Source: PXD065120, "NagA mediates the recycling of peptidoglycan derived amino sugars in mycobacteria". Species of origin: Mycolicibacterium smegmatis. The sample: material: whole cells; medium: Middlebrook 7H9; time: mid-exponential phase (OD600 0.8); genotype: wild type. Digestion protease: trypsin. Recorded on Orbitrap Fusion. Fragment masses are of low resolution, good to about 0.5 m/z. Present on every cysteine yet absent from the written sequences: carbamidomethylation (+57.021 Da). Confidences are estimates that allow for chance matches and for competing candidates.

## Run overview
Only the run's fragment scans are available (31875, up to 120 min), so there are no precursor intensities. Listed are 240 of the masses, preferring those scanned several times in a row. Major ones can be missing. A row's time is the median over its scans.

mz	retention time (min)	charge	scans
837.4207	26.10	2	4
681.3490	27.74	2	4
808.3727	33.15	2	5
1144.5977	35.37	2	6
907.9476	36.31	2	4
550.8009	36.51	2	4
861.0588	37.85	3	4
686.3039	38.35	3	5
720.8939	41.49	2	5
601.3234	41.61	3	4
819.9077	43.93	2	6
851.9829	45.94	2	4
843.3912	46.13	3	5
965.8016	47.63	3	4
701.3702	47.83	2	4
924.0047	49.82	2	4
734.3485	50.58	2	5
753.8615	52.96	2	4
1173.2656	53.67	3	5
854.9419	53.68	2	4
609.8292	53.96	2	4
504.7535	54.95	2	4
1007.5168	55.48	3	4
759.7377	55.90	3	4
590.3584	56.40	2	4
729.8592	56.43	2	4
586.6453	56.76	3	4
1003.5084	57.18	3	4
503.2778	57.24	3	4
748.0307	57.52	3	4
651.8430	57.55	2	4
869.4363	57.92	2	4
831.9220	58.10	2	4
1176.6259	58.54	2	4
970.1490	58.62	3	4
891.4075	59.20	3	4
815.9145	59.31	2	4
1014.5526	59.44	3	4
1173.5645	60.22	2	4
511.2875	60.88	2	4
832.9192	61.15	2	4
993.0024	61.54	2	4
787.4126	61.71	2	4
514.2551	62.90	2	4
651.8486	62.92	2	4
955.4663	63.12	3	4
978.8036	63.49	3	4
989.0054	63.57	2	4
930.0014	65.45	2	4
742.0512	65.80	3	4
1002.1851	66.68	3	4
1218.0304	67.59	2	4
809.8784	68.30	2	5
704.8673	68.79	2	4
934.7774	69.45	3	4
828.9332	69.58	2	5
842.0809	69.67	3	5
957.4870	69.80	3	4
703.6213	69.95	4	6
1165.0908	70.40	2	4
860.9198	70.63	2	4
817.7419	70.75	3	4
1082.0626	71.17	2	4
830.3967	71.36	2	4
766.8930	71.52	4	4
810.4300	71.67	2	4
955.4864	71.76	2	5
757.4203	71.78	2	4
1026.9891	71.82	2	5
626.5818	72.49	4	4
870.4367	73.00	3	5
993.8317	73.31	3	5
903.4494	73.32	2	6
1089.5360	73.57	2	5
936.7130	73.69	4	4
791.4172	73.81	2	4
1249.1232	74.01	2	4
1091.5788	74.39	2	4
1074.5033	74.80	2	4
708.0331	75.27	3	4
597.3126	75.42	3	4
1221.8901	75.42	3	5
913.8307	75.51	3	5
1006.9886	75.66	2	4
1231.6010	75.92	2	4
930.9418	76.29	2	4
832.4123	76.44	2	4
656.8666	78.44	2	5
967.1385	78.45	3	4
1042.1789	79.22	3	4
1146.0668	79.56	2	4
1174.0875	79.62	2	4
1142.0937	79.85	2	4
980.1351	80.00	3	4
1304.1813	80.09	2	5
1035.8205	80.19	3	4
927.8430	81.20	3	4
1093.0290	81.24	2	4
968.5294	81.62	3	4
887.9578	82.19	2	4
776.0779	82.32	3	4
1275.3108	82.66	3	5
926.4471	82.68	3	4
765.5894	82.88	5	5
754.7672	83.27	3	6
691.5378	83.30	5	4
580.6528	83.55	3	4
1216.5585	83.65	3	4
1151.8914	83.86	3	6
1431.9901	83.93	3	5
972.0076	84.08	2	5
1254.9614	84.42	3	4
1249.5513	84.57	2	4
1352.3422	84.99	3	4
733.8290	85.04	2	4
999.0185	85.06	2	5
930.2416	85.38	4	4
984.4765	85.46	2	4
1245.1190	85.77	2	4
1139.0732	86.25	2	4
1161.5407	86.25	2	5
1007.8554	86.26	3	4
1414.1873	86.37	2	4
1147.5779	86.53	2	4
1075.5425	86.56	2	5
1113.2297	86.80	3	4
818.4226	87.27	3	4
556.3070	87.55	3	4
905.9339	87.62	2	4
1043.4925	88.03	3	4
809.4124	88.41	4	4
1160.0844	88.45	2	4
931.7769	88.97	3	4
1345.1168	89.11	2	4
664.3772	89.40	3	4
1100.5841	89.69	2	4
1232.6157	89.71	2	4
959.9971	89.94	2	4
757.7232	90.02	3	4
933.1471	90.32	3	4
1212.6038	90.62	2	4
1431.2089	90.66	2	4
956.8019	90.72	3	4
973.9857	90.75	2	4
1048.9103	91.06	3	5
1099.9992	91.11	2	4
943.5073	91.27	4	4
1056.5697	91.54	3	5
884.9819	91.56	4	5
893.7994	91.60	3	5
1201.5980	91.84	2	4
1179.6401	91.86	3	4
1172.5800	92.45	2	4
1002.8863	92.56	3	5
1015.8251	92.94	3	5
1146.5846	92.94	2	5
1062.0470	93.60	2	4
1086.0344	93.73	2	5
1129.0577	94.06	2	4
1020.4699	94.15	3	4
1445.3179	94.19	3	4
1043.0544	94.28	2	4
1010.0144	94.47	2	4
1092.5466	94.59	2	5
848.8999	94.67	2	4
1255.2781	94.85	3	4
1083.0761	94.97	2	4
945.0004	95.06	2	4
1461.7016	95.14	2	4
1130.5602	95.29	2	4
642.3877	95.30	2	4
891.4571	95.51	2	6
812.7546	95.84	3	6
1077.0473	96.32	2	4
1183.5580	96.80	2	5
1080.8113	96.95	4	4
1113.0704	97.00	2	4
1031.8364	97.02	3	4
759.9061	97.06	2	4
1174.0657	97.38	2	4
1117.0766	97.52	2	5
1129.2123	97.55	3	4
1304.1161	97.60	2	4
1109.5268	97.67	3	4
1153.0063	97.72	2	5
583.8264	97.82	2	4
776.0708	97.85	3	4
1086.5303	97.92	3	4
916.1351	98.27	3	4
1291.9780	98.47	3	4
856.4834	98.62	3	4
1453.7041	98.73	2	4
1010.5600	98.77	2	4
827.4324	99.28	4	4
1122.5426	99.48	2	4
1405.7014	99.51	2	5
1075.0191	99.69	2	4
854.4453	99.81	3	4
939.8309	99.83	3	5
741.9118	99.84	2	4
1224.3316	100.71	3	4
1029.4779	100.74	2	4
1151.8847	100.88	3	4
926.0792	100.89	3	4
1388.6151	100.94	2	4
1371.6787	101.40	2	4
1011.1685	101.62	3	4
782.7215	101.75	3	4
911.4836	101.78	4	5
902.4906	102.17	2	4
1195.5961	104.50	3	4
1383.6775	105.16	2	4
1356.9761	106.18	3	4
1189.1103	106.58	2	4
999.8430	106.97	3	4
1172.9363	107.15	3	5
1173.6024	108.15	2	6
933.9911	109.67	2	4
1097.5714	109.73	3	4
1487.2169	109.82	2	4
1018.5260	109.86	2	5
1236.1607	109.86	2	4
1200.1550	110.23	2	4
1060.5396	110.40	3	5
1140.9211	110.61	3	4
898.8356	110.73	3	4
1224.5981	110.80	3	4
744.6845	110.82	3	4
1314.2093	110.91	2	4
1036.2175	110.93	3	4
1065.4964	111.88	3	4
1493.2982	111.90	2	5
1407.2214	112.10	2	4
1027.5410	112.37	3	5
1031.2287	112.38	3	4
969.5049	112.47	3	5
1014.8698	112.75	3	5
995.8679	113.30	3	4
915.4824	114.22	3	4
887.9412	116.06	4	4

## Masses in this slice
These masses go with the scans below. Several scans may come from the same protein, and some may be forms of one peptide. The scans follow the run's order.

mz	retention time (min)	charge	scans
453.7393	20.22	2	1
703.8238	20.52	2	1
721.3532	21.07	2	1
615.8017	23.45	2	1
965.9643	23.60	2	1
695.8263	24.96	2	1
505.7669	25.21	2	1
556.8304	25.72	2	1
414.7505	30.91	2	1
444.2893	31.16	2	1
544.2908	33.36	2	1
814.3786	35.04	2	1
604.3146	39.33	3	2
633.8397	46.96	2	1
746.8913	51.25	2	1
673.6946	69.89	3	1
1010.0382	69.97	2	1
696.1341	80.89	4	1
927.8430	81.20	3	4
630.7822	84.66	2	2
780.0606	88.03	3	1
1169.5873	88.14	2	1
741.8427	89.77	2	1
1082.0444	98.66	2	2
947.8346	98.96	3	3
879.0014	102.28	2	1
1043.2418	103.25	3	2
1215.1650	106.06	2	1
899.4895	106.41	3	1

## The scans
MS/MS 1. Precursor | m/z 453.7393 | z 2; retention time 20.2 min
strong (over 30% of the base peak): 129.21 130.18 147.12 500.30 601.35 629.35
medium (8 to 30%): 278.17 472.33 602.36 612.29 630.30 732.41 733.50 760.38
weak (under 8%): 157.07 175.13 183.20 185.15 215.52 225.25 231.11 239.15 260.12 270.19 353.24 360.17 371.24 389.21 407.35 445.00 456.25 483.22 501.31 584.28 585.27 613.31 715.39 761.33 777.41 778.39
Matches:
1. RITEEMK [99%]
Ions assigned: 147.12 y1 | 278.17 y2 | 407.35 y3 | 270.19 b2 | 371.24 b3 | 500.30 b4 | 629.35 b5 | 760.38 b6 | 389.21 y3-18 | 353.24 b3-18 | 483.22 b4-17 | 612.29 b5-17 | 129.21 a1 | 472.33 a4 | 601.35 a5 | 732.41 y6-18 or a6 | 501.31 b4 M+1 | 613.31 b5-17 M+1 | 630.30 b5 M+1 | 761.33 b6 M+1

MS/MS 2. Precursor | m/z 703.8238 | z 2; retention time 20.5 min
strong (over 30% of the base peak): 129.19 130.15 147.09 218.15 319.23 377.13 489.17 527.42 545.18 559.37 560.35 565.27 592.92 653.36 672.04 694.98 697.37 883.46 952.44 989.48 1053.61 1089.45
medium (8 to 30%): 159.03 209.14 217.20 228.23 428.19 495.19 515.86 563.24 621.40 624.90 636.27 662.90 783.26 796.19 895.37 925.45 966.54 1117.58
Matches:
1. TGMSM(+15.99)GEHAAVTAK [99%]
Ions assigned: 147.09 y1 | 218.15 y2 | 319.23 y3 | 489.17 y5 | 560.35 y6 | 697.37 y7 | 883.46 y9 | 515.86 y10^2 | 1117.58 y11 | 559.37 y11^2 | 624.90 y12^2 | 653.36 y13^2 | 159.03 b2 | 377.13 b4 | 989.48 b10 | 495.19 b10^2 | 129.19 y1-18 | 563.24 b6-18 | 694.98 precursor-18^2

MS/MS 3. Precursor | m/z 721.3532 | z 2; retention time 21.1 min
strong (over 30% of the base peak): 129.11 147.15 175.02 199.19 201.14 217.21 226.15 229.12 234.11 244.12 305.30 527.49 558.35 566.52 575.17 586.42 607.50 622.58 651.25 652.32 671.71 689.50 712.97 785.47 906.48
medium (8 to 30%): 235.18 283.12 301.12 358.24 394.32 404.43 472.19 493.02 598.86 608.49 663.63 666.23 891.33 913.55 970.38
Matches:
1. VEENGKYAM(+15.99)VASK [99%]
Ions assigned: 147.15 y1 | 234.11 y2 | 305.30 y3 | 404.43 y4 | 622.58 y6 | 785.47 y7 | 913.55 y8 | 970.38 y9 | 607.50 y11^2 | 229.12 b2 | 358.24 b3 | 472.19 b4 | 891.33 b8 | 129.11 y1-18 | 201.14 a2

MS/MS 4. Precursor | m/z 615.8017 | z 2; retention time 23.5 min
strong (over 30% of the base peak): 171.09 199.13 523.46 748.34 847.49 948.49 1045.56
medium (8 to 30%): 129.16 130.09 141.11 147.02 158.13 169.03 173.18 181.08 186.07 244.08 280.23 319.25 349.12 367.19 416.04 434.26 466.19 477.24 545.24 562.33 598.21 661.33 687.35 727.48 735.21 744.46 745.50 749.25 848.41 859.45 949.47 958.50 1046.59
Matches:
1. ANPTVSVQDGDK [99%]
Ions assigned: 147.02 y1 | 319.25 y3 | 434.26 y4 | 562.33 y5 | 661.33 y6 | 748.34 y7 | 847.49 y8 | 948.49 y9 | 1045.56 y10 | 523.46 y10^2 | 186.07 b2 | 129.16 y1-18 | 244.08 y2-18 | 545.24 y5-17 | 169.03 b2-17 | 367.19 b4-17 | 466.19 b5-17 | 158.13 a2 | 749.25 y7 M+1 | 848.41 y8 M+1 | 949.47 y9 M+1 | 1046.59 y10 M+1

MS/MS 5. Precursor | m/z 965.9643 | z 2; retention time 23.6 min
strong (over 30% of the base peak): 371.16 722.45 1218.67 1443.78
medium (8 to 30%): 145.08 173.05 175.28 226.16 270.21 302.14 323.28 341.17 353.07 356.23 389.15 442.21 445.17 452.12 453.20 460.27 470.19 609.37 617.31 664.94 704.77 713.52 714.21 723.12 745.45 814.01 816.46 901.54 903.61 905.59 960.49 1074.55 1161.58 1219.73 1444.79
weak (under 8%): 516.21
Matches:
1. TAESVPQGSNGSAGATAAQAR [99%]
Ions assigned: 175.28 y1 | 445.17 y4 | 516.21 y5 | 617.31 y6 | 745.45 y8 | 816.46 y9 | 903.61 y10 | 960.49 y11 | 1074.55 y12 | 1161.58 y13 | 1218.67 y14 | 1443.78 y16 | 722.45 y16^2 | 173.05 b2 | 302.14 b3 | 389.15 b4 | 356.23 y3-18 | 664.94 y15-18^2 | 371.16 b4-18 | 470.19 b5-18 | 145.08 a2 | 460.27 a5 | 713.52 y16-18^2 or b7 | 1219.73 y14 M+1 | 1444.79 y16 M+1

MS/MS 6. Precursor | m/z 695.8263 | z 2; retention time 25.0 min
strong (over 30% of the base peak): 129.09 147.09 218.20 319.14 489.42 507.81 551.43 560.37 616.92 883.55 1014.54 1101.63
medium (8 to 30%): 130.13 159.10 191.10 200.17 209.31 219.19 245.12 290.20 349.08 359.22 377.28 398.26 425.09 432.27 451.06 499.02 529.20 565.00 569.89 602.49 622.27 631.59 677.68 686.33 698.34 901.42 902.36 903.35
Relative to scan 2, the neutral mass is about 16.00 Da lighter. Recurring here: scan 2's b2, b4, y1, y2, y3, y5, y6 and y9. Shifted by that mass, divided by the ion's charge: scan 2's y10^2 to 507.81, y11 to 1101.63, y11^2 to 551.43, y12^2 to 616.92.
Matches:
1. TGMSMGEHAAVTAK [99%]
Ions assigned: 147.09 y1 | 218.20 y2 | 319.14 y3 | 489.42 y5 | 560.37 y6 | 883.55 y9 | 1014.54 y10 | 507.81 y10^2 | 1101.63 y11 | 551.43 y11^2 | 616.92 y12^2 | 159.10 b2 | 290.20 b3 | 377.28 b4 | 565.00 b6 | 129.09 y1-18 | 200.17 y2-18 | 499.02 y10-18^2 | 359.22 b4-18 | 349.08 a4 or y7^2

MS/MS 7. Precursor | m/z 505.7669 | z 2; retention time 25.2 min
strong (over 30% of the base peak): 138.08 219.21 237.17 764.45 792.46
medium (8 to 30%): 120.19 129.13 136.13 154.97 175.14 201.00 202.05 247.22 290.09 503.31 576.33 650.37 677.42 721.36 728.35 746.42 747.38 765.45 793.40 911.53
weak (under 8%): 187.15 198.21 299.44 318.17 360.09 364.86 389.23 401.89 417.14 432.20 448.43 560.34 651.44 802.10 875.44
Matches:
1. VFSTAGATTR [99%]
Ions assigned: 175.14 y1 | 448.43 y4 | 576.33 y6 | 677.42 y7 | 764.45 y8 | 911.53 y9 | 247.22 b2 | 746.42 y8-18 | 417.14 b4-18 | 219.21 a2 | 120.19 immonium F | 765.45 y8 M+1

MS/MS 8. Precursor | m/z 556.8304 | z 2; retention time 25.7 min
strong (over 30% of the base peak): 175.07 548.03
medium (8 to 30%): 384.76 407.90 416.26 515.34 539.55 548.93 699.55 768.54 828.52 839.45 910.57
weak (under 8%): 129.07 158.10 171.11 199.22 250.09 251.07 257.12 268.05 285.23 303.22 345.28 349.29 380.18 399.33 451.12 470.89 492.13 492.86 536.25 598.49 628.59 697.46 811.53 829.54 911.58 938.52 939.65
Matches:
1. QREAIVAAVR [99%]
Ions assigned: 175.07 y1 | 345.28 y3 | 416.26 y4 | 515.34 y5 | 699.55 y7 | 828.52 y8 | 492.86 y9^2 | 285.23 b2 | 598.49 b5 | 697.46 b6 | 768.54 b7 | 384.76 b7^2 | 839.45 b8 | 938.52 b9 | 158.10 y1-17 | 399.33 y4-17 | 268.05 b2-17 | 910.57 a9 | 548.03 precursor-18^2 | 829.54 y8 M+1 | 939.65 b9 M+1

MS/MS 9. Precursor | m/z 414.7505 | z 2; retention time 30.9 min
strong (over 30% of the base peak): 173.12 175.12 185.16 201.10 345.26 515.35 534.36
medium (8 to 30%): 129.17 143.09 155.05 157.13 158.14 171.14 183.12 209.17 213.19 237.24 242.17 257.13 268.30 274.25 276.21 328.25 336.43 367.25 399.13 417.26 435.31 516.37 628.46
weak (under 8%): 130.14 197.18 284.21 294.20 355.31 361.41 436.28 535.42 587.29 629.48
Against scan 8, this peptide measures about 284.16 Da lighter. The peaks in common include that scan's y1, y3 and y5.
Matches:
1. EAIVAAVR [99%]
Ions assigned: 175.12 y1 | 274.25 y2 | 345.26 y3 | 515.35 y5 | 628.46 y6 | 201.10 b2 | 157.13 y1-18 | 328.25 y3-17 | 183.12 b2-18 | 173.12 a2 | 516.37 y5 M+1 | 629.48 y6 M+1

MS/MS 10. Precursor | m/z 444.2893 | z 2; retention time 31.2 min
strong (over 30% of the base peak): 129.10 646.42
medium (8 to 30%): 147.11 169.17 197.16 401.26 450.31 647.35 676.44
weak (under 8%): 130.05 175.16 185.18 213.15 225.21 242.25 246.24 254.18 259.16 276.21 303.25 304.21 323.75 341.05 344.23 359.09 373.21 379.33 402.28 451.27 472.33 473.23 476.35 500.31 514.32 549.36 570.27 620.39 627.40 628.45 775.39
Matches:
1. LKPVFGVK [99%]
Ions assigned: 147.11 y1 | 246.24 y2 | 303.25 y3 | 450.31 y4 | 549.36 y5 | 646.42 y6 | 323.75 y6^2 | 242.25 b2 | 129.10 y1-18 | 225.21 b2-17 | 451.27 y4 M+1 | 647.35 y6 M+1

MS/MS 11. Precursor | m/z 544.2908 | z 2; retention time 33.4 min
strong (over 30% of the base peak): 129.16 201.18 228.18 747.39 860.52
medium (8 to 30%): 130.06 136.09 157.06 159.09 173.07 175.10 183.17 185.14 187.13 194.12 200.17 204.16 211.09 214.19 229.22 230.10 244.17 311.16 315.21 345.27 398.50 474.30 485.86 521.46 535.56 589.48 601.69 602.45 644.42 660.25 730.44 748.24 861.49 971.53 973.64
Matches:
1. VQLSADEVAR [99%]
Ions assigned: 175.10 y1 | 345.27 y3 | 474.30 y4 | 660.25 y6 | 747.39 y7 | 860.52 y8 | 228.18 b2 | 157.06 y1-18 | 971.53 y9-17 | 211.09 b2-17 | 200.17 a2 | 535.56 precursor-18^2 | 748.24 y7 M+1 | 861.49 y8 M+1

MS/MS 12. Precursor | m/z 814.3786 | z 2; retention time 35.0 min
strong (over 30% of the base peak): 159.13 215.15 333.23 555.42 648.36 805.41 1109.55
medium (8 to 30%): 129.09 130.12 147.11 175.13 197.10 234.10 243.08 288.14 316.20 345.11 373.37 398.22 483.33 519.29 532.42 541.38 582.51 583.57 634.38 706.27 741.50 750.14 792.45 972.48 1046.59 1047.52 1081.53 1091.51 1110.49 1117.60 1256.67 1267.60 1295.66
Matches:
1. ELEGEEREHWWK [99%]
Ions assigned: 147.11 y1 | 333.23 y2 | 519.29 y3 | 1256.67 y9 | 750.14 y11^2 | 243.08 b2 | 972.48 b8 | 1109.55 b9 | 555.42 b9^2 | 1295.66 b10 | 648.36 b10^2 | 129.09 y1-18 | 130.12 y1-17 | 316.20 y2-17 | 1091.51 b9-18 | 215.15 a2 | 1081.53 a9 | 1267.60 a10 | 805.41 precursor-18^2 | 159.13 immonium W | 1110.49 b9 M+1

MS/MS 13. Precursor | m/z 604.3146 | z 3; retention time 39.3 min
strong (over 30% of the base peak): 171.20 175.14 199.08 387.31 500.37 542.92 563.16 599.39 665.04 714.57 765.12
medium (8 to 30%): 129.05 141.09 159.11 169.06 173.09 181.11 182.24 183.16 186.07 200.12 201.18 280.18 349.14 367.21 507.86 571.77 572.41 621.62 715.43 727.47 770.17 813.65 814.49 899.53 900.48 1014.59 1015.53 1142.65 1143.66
Compared with scan 4, this peptide measures about 580.33 Da heavier. Recurring here: that scan's b2. Moved by the same mass, divided by the ion's charge: that scan's y1 to 727.47 (y6 here), y3 to 899.53 (y8 here), y4 to 1014.59 (y9 here), y5 to 1142.65 (y10 here), y10^2 to 813.65 (y15^2 here).
Matches:
1. ANPTVSVQDGDKVLPDR [99%]
Ions assigned: 175.14 y1 | 387.31 y3 | 500.37 y4 | 599.39 y5 | 727.47 y6 | 899.53 y8 | 1014.59 y9 | 507.86 y9^2 | 1142.65 y10 | 571.77 y10^2 | 621.62 y11^2 | 665.04 y12^2 | 714.57 y13^2 | 765.12 y14^2 | 813.65 y15^2 | 186.07 b2 | 542.92 b11^2 | 169.06 b2-17 | 367.21 b4-17 | 900.48 y8 M+1 | 1143.66 y10 M+1

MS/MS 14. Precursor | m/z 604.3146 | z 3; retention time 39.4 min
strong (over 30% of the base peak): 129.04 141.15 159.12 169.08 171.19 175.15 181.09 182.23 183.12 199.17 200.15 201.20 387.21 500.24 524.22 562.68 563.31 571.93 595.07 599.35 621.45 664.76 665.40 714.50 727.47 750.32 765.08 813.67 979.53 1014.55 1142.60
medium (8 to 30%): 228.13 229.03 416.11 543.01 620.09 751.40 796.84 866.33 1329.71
Same precursor as scan 13 and at about the same time. Shared peaks include that scan's y9, y10, y10^2, y11^2, y12^2, y13^2, y14^2 and y15^2.
Matches:
1. ANPTVSVQDGDKVLPDR [99%]
Ions assigned: 175.15 y1 | 387.21 y3 | 500.24 y4 | 599.35 y5 | 727.47 y6 | 1014.55 y9 | 1142.60 y10 | 571.93 y10^2 | 621.45 y11^2 | 664.76 y12^2 | 714.50 y13^2 | 765.08 y14^2 | 813.67 y15^2 | 543.01 b11^2 | 169.08 b2-17

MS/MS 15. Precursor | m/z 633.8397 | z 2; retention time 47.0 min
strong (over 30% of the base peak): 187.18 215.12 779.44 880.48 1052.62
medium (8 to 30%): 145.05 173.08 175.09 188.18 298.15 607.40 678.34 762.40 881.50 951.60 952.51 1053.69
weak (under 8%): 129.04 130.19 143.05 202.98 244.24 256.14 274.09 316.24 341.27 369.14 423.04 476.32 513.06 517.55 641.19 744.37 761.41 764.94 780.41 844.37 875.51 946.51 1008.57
Matches:
1. TLTATTAMTLSR [99%]
Ions assigned: 175.09 y1 | 476.32 y4 | 607.40 y5 | 678.34 y6 | 779.44 y7 | 880.48 y8 | 951.60 y9 | 1052.62 y10 | 215.12 b2 | 316.24 b3 | 244.24 y2-18 | 761.41 y7-18 | 762.40 y7-17 | 298.15 b3-18 | 369.14 b4-18 | 187.18 a2 | 780.41 y7 M+1 | 881.50 y8 M+1 | 952.51 y9 M+1 | 1053.69 y10 M+1

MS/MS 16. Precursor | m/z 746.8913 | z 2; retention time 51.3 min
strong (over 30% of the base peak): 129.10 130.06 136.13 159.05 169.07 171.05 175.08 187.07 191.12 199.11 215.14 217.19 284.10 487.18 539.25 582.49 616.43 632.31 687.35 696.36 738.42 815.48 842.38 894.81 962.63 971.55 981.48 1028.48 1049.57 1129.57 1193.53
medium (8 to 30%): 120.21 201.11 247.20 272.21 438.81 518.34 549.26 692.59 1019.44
Matches:
1. TDLNSFKAELAQR [99%]
Ions assigned: 175.08 y1 | 487.18 y4 | 616.43 y5 | 687.35 y6 | 815.48 y7 | 962.63 y8 | 1049.57 y9 | 582.49 y10^2 | 696.36 y12^2 | 217.19 b2 | 199.11 b2-18 | 120.21 immonium F

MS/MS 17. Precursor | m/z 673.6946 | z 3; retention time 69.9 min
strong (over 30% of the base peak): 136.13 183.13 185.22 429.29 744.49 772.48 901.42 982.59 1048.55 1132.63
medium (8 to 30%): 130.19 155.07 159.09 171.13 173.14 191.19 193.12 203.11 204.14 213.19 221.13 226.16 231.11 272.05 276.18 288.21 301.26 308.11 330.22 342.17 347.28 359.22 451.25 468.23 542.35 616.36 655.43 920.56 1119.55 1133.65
Matches:
1. VMLAGHIDTVPIADNLPSR [60%]
Ions assigned: 359.22 y3 | 772.48 y7 | 982.59 y9 | 231.11 b2 | 342.17 y3-17 | 213.19 b2-18 | 920.56 b9-18 | 203.11 a2

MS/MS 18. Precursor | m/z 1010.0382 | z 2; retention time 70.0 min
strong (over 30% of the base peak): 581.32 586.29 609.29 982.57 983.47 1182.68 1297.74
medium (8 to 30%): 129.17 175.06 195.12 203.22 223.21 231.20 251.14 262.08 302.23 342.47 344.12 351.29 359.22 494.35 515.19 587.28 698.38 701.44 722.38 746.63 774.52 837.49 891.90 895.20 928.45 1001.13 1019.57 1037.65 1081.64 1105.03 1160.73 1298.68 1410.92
Matches:
1. VMLAGHIDTVPIADNLPSR [99%]
Ions assigned: 175.06 y1 | 262.08 y2 | 359.22 y3 | 586.29 y5 | 701.44 y6 | 982.57 y9 | 1081.64 y10 | 1182.68 y11 | 1297.74 y12 | 1410.92 y13 | 895.20 y17^2 | 231.20 b2 | 344.12 b3 | 609.29 b6 | 722.38 b7 | 837.49 b8 | 1037.65 b10 | 1019.57 b10-18 | 203.22 a2 | 581.32 a6 | 774.52 y14^2 or b15^2 | 1001.13 precursor-18^2 | 587.28 y5 M+1 | 983.47 y9 M+1 | 1298.68 y12 M+1

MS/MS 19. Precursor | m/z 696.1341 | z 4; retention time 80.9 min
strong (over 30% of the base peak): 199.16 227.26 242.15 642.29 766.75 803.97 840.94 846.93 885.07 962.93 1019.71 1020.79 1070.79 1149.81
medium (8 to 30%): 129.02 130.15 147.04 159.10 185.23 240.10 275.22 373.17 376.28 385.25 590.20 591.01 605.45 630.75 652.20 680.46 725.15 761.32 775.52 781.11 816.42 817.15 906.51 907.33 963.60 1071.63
Matches:
1. ILEQGTTDGVHVLDRPIVLFTTTGAK [99%]
Ions assigned: 147.04 y1 | 275.22 y3 | 376.28 y4 | 766.75 y14^2 | 816.42 y15^2 | 590.20 y16^3 | 962.93 y18^2 | 1070.79 y20^2 | 1149.81 y22^2 | 227.26 b2 | 963.60 b18-18^2 | 199.16 a2 | 642.29 b6 or y18^3 | 680.46 y19^3 or b19-18^3

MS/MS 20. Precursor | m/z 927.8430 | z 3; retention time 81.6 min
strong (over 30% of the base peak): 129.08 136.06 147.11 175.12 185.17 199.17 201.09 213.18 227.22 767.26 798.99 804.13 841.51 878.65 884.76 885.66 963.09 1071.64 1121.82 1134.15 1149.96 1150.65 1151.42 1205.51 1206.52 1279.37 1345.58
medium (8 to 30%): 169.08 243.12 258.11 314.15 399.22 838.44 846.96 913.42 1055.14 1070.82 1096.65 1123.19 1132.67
The same neutral mass as scan 19, at another charge. Recurring here: scan 19's b2, y1, y20^2 and y22^2.
Matches:
1. ILEQGTTDGVHVLDRPIVLFTTTGAK [90%]
Ions assigned: 147.11 y1 | 838.44 y8 | 884.76 y16^2 | 1070.82 y20^2 | 1149.96 y22^2 | 227.22 b2 | 129.08 y1-18 | 258.11 y3-17 | 199.17 a2

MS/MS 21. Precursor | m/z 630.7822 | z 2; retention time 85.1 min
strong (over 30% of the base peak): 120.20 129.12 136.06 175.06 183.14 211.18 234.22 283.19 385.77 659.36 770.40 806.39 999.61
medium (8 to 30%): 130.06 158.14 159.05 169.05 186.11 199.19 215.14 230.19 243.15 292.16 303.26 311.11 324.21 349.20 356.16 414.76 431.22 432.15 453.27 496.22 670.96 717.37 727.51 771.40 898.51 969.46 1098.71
Matches:
1. SGFYFYFDSK [99%]
Ions assigned: 234.22 y2 | 349.20 y3 | 496.22 y4 | 659.36 y5 | 806.39 y6 | 969.46 y7 | 292.16 b3 | 129.12 y1-18 | 120.20 immonium F | 136.06 immonium Y

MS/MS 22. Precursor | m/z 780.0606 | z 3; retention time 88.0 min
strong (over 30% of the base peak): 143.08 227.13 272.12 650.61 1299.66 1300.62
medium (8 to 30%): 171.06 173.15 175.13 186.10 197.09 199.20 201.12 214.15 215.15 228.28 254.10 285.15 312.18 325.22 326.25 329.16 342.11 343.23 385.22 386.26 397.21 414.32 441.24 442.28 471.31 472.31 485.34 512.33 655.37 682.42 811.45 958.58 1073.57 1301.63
Matches:
1. AAELGITAVNVPEDFEGIAEHR [99%]
Ions assigned: 175.13 y1 | 312.18 y2 | 441.24 y3 | 512.33 y4 | 682.42 y6 | 811.45 y7 | 958.58 y8 | 1073.57 y9 | 1299.66 y11 | 650.61 y11^2 | 143.08 b2 | 272.12 b3 | 385.22 b4 | 442.28 b5 | 254.10 b3-18 | 414.32 a5 | 1300.62 y11 M+1

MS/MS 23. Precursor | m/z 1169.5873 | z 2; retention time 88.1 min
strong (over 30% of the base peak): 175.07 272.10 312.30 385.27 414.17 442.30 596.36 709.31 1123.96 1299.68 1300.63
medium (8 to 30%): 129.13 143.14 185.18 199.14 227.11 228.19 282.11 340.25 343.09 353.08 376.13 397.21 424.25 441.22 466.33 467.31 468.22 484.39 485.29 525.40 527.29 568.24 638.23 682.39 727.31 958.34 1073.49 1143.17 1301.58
Same neutral mass as scan 22, at another charge and at about the same time. Recurring here: that scan's b5, y1, y2, y3, y6, y8, y9 and y11.
Matches:
1. AAELGITAVNVPEDFEGIAEHR [99%]
Ions assigned: 175.07 y1 | 312.30 y2 | 441.22 y3 | 682.39 y6 | 958.34 y8 | 1073.49 y9 | 1299.68 y11 | 143.14 b2 | 272.10 b3 | 385.27 b4 | 442.30 b5 | 727.31 b8 | 638.23 b7-18 | 709.31 b8-18 | 414.17 a5 | 527.29 a6 | 424.25 b5-18 or y3-17 | 1300.63 y11 M+1

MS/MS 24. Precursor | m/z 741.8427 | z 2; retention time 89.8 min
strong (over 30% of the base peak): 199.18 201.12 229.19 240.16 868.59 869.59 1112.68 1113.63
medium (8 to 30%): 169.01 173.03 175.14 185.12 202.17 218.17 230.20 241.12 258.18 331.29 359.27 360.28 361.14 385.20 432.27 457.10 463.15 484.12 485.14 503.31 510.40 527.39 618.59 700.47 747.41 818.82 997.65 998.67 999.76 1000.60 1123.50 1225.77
Matches:
1. DIMNDFEDATIAK [99%]
Ions assigned: 218.17 y2 | 331.29 y3 | 432.27 y4 | 503.31 y5 | 618.59 y6 | 747.41 y7 | 1123.50 y10 | 229.19 b2 | 457.10 b4-17 | 201.12 a2

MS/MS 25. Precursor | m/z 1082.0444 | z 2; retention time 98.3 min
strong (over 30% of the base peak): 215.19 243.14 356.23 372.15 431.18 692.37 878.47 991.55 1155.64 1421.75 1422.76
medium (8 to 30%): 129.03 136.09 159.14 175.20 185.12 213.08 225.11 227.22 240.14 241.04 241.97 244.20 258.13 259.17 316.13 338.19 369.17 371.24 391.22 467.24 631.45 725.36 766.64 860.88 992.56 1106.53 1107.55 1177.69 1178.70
Matches:
1. ELLEEQPFADISVSTISER [99%]
Ions assigned: 175.20 y1 | 391.22 y3 | 692.37 y6 | 878.47 y8 | 991.55 y9 | 1106.53 y10 | 1177.69 y11 | 1421.75 y13 | 243.14 b2 | 356.23 b3 | 766.64 y14-18^2 | 225.11 b2-18 | 338.19 b3-18 | 467.24 b4-18 | 725.36 b6-17 | 215.19 a2 | 992.56 y9 M+1 | 1107.55 y10 M+1 | 1178.70 y11 M+1 | 1422.76 y13 M+1

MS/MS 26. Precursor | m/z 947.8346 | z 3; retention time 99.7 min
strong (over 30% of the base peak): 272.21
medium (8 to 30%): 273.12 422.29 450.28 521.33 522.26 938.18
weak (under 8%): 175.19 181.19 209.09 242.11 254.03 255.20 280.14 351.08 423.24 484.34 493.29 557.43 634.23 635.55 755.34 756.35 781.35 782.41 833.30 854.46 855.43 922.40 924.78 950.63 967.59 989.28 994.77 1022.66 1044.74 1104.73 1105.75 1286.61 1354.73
Matches:
1. VAAAHAIFSVVGDDLGVDHIVPSALDPR [90%]
Ions assigned: 175.19 y1 | 272.21 y2 | 755.34 y7 | 854.46 y8 | 242.11 b3 | 450.28 b5 | 521.33 b6 | 634.23 b7 | 781.35 b8 | 994.77 b20^2 | 255.20 y2-17 | 422.29 a5 | 493.29 a6 | 938.18 y18^2 or b19^2 | 756.35 y7 M+1

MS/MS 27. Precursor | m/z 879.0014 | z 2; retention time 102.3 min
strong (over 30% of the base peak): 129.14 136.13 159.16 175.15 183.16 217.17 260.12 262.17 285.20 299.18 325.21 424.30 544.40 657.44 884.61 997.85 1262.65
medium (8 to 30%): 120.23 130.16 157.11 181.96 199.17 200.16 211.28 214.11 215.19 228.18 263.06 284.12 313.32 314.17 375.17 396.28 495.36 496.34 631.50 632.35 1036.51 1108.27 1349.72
Matches:
1. FNLAGEQLGAVIGGAVLK [90%]
Ions assigned: 260.12 y2 | 544.40 y6 | 657.44 y7 | 884.61 y10 | 997.85 y11 | 262.17 b2 | 375.17 b3 | 632.35 b6 | 129.14 y1-18

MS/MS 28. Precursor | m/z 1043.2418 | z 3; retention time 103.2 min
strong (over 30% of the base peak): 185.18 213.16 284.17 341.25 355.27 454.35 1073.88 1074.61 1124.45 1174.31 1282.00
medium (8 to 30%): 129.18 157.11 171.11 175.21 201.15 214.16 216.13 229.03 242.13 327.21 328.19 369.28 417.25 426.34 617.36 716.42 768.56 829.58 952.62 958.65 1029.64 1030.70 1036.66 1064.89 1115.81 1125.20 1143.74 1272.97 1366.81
Matches:
1. IVAIGLSQVTPEQLAEAHQIAEIVTVQNR [90%]
Ions assigned: 175.21 y1 | 417.25 y3 | 617.36 y5 | 716.42 y6 | 829.58 y7 | 958.65 y8 | 1029.64 y9 | 1073.88 y19^2 | 1124.45 y20^2 | 213.16 b2 | 284.17 b3 | 454.35 b5 | 157.11 y1-18 | 185.18 a2 | 369.28 a4 | 426.34 a5 | 1030.70 y9 M+1

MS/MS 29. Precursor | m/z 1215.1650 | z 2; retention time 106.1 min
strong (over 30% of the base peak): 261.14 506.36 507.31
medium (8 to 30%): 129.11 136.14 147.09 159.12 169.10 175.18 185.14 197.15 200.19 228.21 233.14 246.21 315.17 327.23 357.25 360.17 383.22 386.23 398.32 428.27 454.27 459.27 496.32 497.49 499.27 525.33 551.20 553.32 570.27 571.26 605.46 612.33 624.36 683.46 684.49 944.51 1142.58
Matches:
1. LGWAALAVGTSHAVLDYVVPYVK [90%]
Ions assigned: 147.09 y1 | 246.21 y2 | 506.36 y4 | 605.46 y5 | 357.25 b3 | 428.27 b4 | 499.27 b5 | 612.33 b6 | 683.46 b7 | 129.11 y1-18 | 228.21 y2-18 | 136.14 immonium Y | 159.12 immonium W | 507.31 y4 M+1

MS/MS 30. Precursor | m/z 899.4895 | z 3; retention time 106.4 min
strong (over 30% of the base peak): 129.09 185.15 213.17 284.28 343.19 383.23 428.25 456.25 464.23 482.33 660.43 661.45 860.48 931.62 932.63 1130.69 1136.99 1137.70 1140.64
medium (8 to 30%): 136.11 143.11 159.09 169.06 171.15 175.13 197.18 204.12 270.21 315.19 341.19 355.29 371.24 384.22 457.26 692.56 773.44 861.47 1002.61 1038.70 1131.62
Matches:
1. LVAVVSDGSAVLGLGDIGAAASLPVMEGK [90%]
Ions assigned: 204.12 y2 | 464.23 y4 | 660.43 y6 | 773.44 y7 | 860.48 y8 | 931.62 y9 | 1002.61 y10 | 1130.69 y12 | 213.17 b2 | 284.28 b3 | 383.23 b4 | 482.33 b5 | 371.24 b8^2 | 129.09 y1-18 | 315.19 y3-18 | 185.15 a2 | 355.29 a4 | 661.45 y6 M+1 | 1131.62 y12 M+1

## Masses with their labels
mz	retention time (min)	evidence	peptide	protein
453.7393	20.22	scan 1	RITEEMK	Malate dehydrogenase (Oxaloacetate decarboxylating) (I7G6R7)
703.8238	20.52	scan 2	TGMSM(+15.99)GEHAAVTAK	3-ketoacyl-CoA thiolase (A0QPE8)
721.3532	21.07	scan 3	VEENGKYAM(+15.99)VASK	Nitroreductase (A0QU01)
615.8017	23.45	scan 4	ANPTVSVQDGDK	Nitroreductase (A0QU01)
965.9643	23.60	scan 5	TAESVPQGSNGSAGATAAQAR	TetR-family transcriptional regulator (I7FZQ1)
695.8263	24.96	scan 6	TGMSMGEHAAVTAK	3-ketoacyl-CoA thiolase (A0QPE8)
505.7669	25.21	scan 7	VFSTAGATTR	fadE24
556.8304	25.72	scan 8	QREAIVAAVR	TetR-family transcriptional regulator (I7FZQ1)
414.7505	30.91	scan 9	EAIVAAVR	TetR-family transcriptional regulator (I7FZQ1)
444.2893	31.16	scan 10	LKPVFGVK	3-ketoacyl-CoA thiolase (A0QPE8)
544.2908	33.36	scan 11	VQLSADEVAR	Aldo/keto reductase (I7GBI2)
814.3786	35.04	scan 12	ELEGEEREHWWK	Nitroreductase (A0QU01)
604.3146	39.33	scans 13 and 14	ANPTVSVQDGDKVLPDR	Nitroreductase (A0QU01)
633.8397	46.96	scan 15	TLTATTAMTLSR	TetR-family transcriptional regulator (I7FZQ1)
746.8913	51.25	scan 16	TDLNSFKAELAQR	Malate dehydrogenase (Oxaloacetate decarboxylating) (I7G6R7)
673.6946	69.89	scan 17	VMLAGHIDTVPIADNLPSR (uncertain)	dapE, if the peptide is right
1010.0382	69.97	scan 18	VMLAGHIDTVPIADNLPSR	dapE
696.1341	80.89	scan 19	ILEQGTTDGVHVLDRPIVLFTTTGAK	Nitroreductase (A0QU01)
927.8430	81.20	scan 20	ILEQGTTDGVHVLDRPIVLFTTTGAK	Nitroreductase (A0QU01)
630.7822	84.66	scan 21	SGFYFYFDSK	TetR-family transcriptional regulator (I7FZQ1)
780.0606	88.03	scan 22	AAELGITAVNVPEDFEGIAEHR	fadE24
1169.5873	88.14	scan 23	AAELGITAVNVPEDFEGIAEHR	fadE24
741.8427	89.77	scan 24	DIMNDFEDATIAK	TetR-family transcriptional regulator (I7FZQ1)
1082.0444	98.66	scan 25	ELLEEQPFADISVSTISER	TetR-family transcriptional regulator (I7FZQ1)
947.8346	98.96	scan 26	VAAAHAIFSVVGDDLGVDHIVPSALDPR	Malate dehydrogenase (Oxaloacetate decarboxylating) (I7G6R7)
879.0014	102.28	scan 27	FNLAGEQLGAVIGGAVLK	3-ketoacyl-CoA thiolase (A0QPE8)
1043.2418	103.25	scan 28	IVAIGLSQVTPEQLAEAHQIAEIVTVQNR	Aldo/keto reductase (I7GBI2)
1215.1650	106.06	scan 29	LGWAALAVGTSHAVLDYVVPYVK	fadE24
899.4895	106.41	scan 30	LVAVVSDGSAVLGLGDIGAAASLPVMEGK	Malate dehydrogenase (Oxaloacetate decarboxylating) (I7G6R7)

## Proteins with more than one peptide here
- Scans 1, 16, 26 and 30: 4 peptides of Malate dehydrogenase (Oxaloacetate decarboxylating) (MSMEI_4928, I7G6R7). These scans cover residues 71-99, 233-245 and 340-374 of its 389 residues.
- Scans 2, 6, 10 and 27: 3 peptides of 3-ketoacyl-CoA thiolase (MSMEG_0373, A0QPE8). These scans cover residues 46-63, 173-186 and 243-250 of its 432 residues.
- Scans 3, 4, 12, 13, 14, 19 and 20: 5 peptides of Nitroreductase (MSMEG_2027, A0QU01). These scans cover residues 19-44, 56-68, 83-99 and 103-114 of its 140 residues.
- Scans 5, 8, 9, 15, 21, 24 and 25: 7 peptides of TetR-family transcriptional regulator (MSMEI_0981, I7FZQ1). These scans cover residues 8-28, 35-63, 69-78, 146-158 and 182-193 of its 225 residues.
- Scans 7, 22, 23 and 29: 3 peptides of Acyl-CoA dehydrogenase (fadE24, I7FZC5). These scans cover residues 70-79, 146-167 and 341-363 of its 465 residues.
- Scans 11 and 28: 2 peptides of Aldo/keto reductase (MSMEI_6546, I7GBI2). These scans cover residues 216-244 and 331-340 of its 349 residues.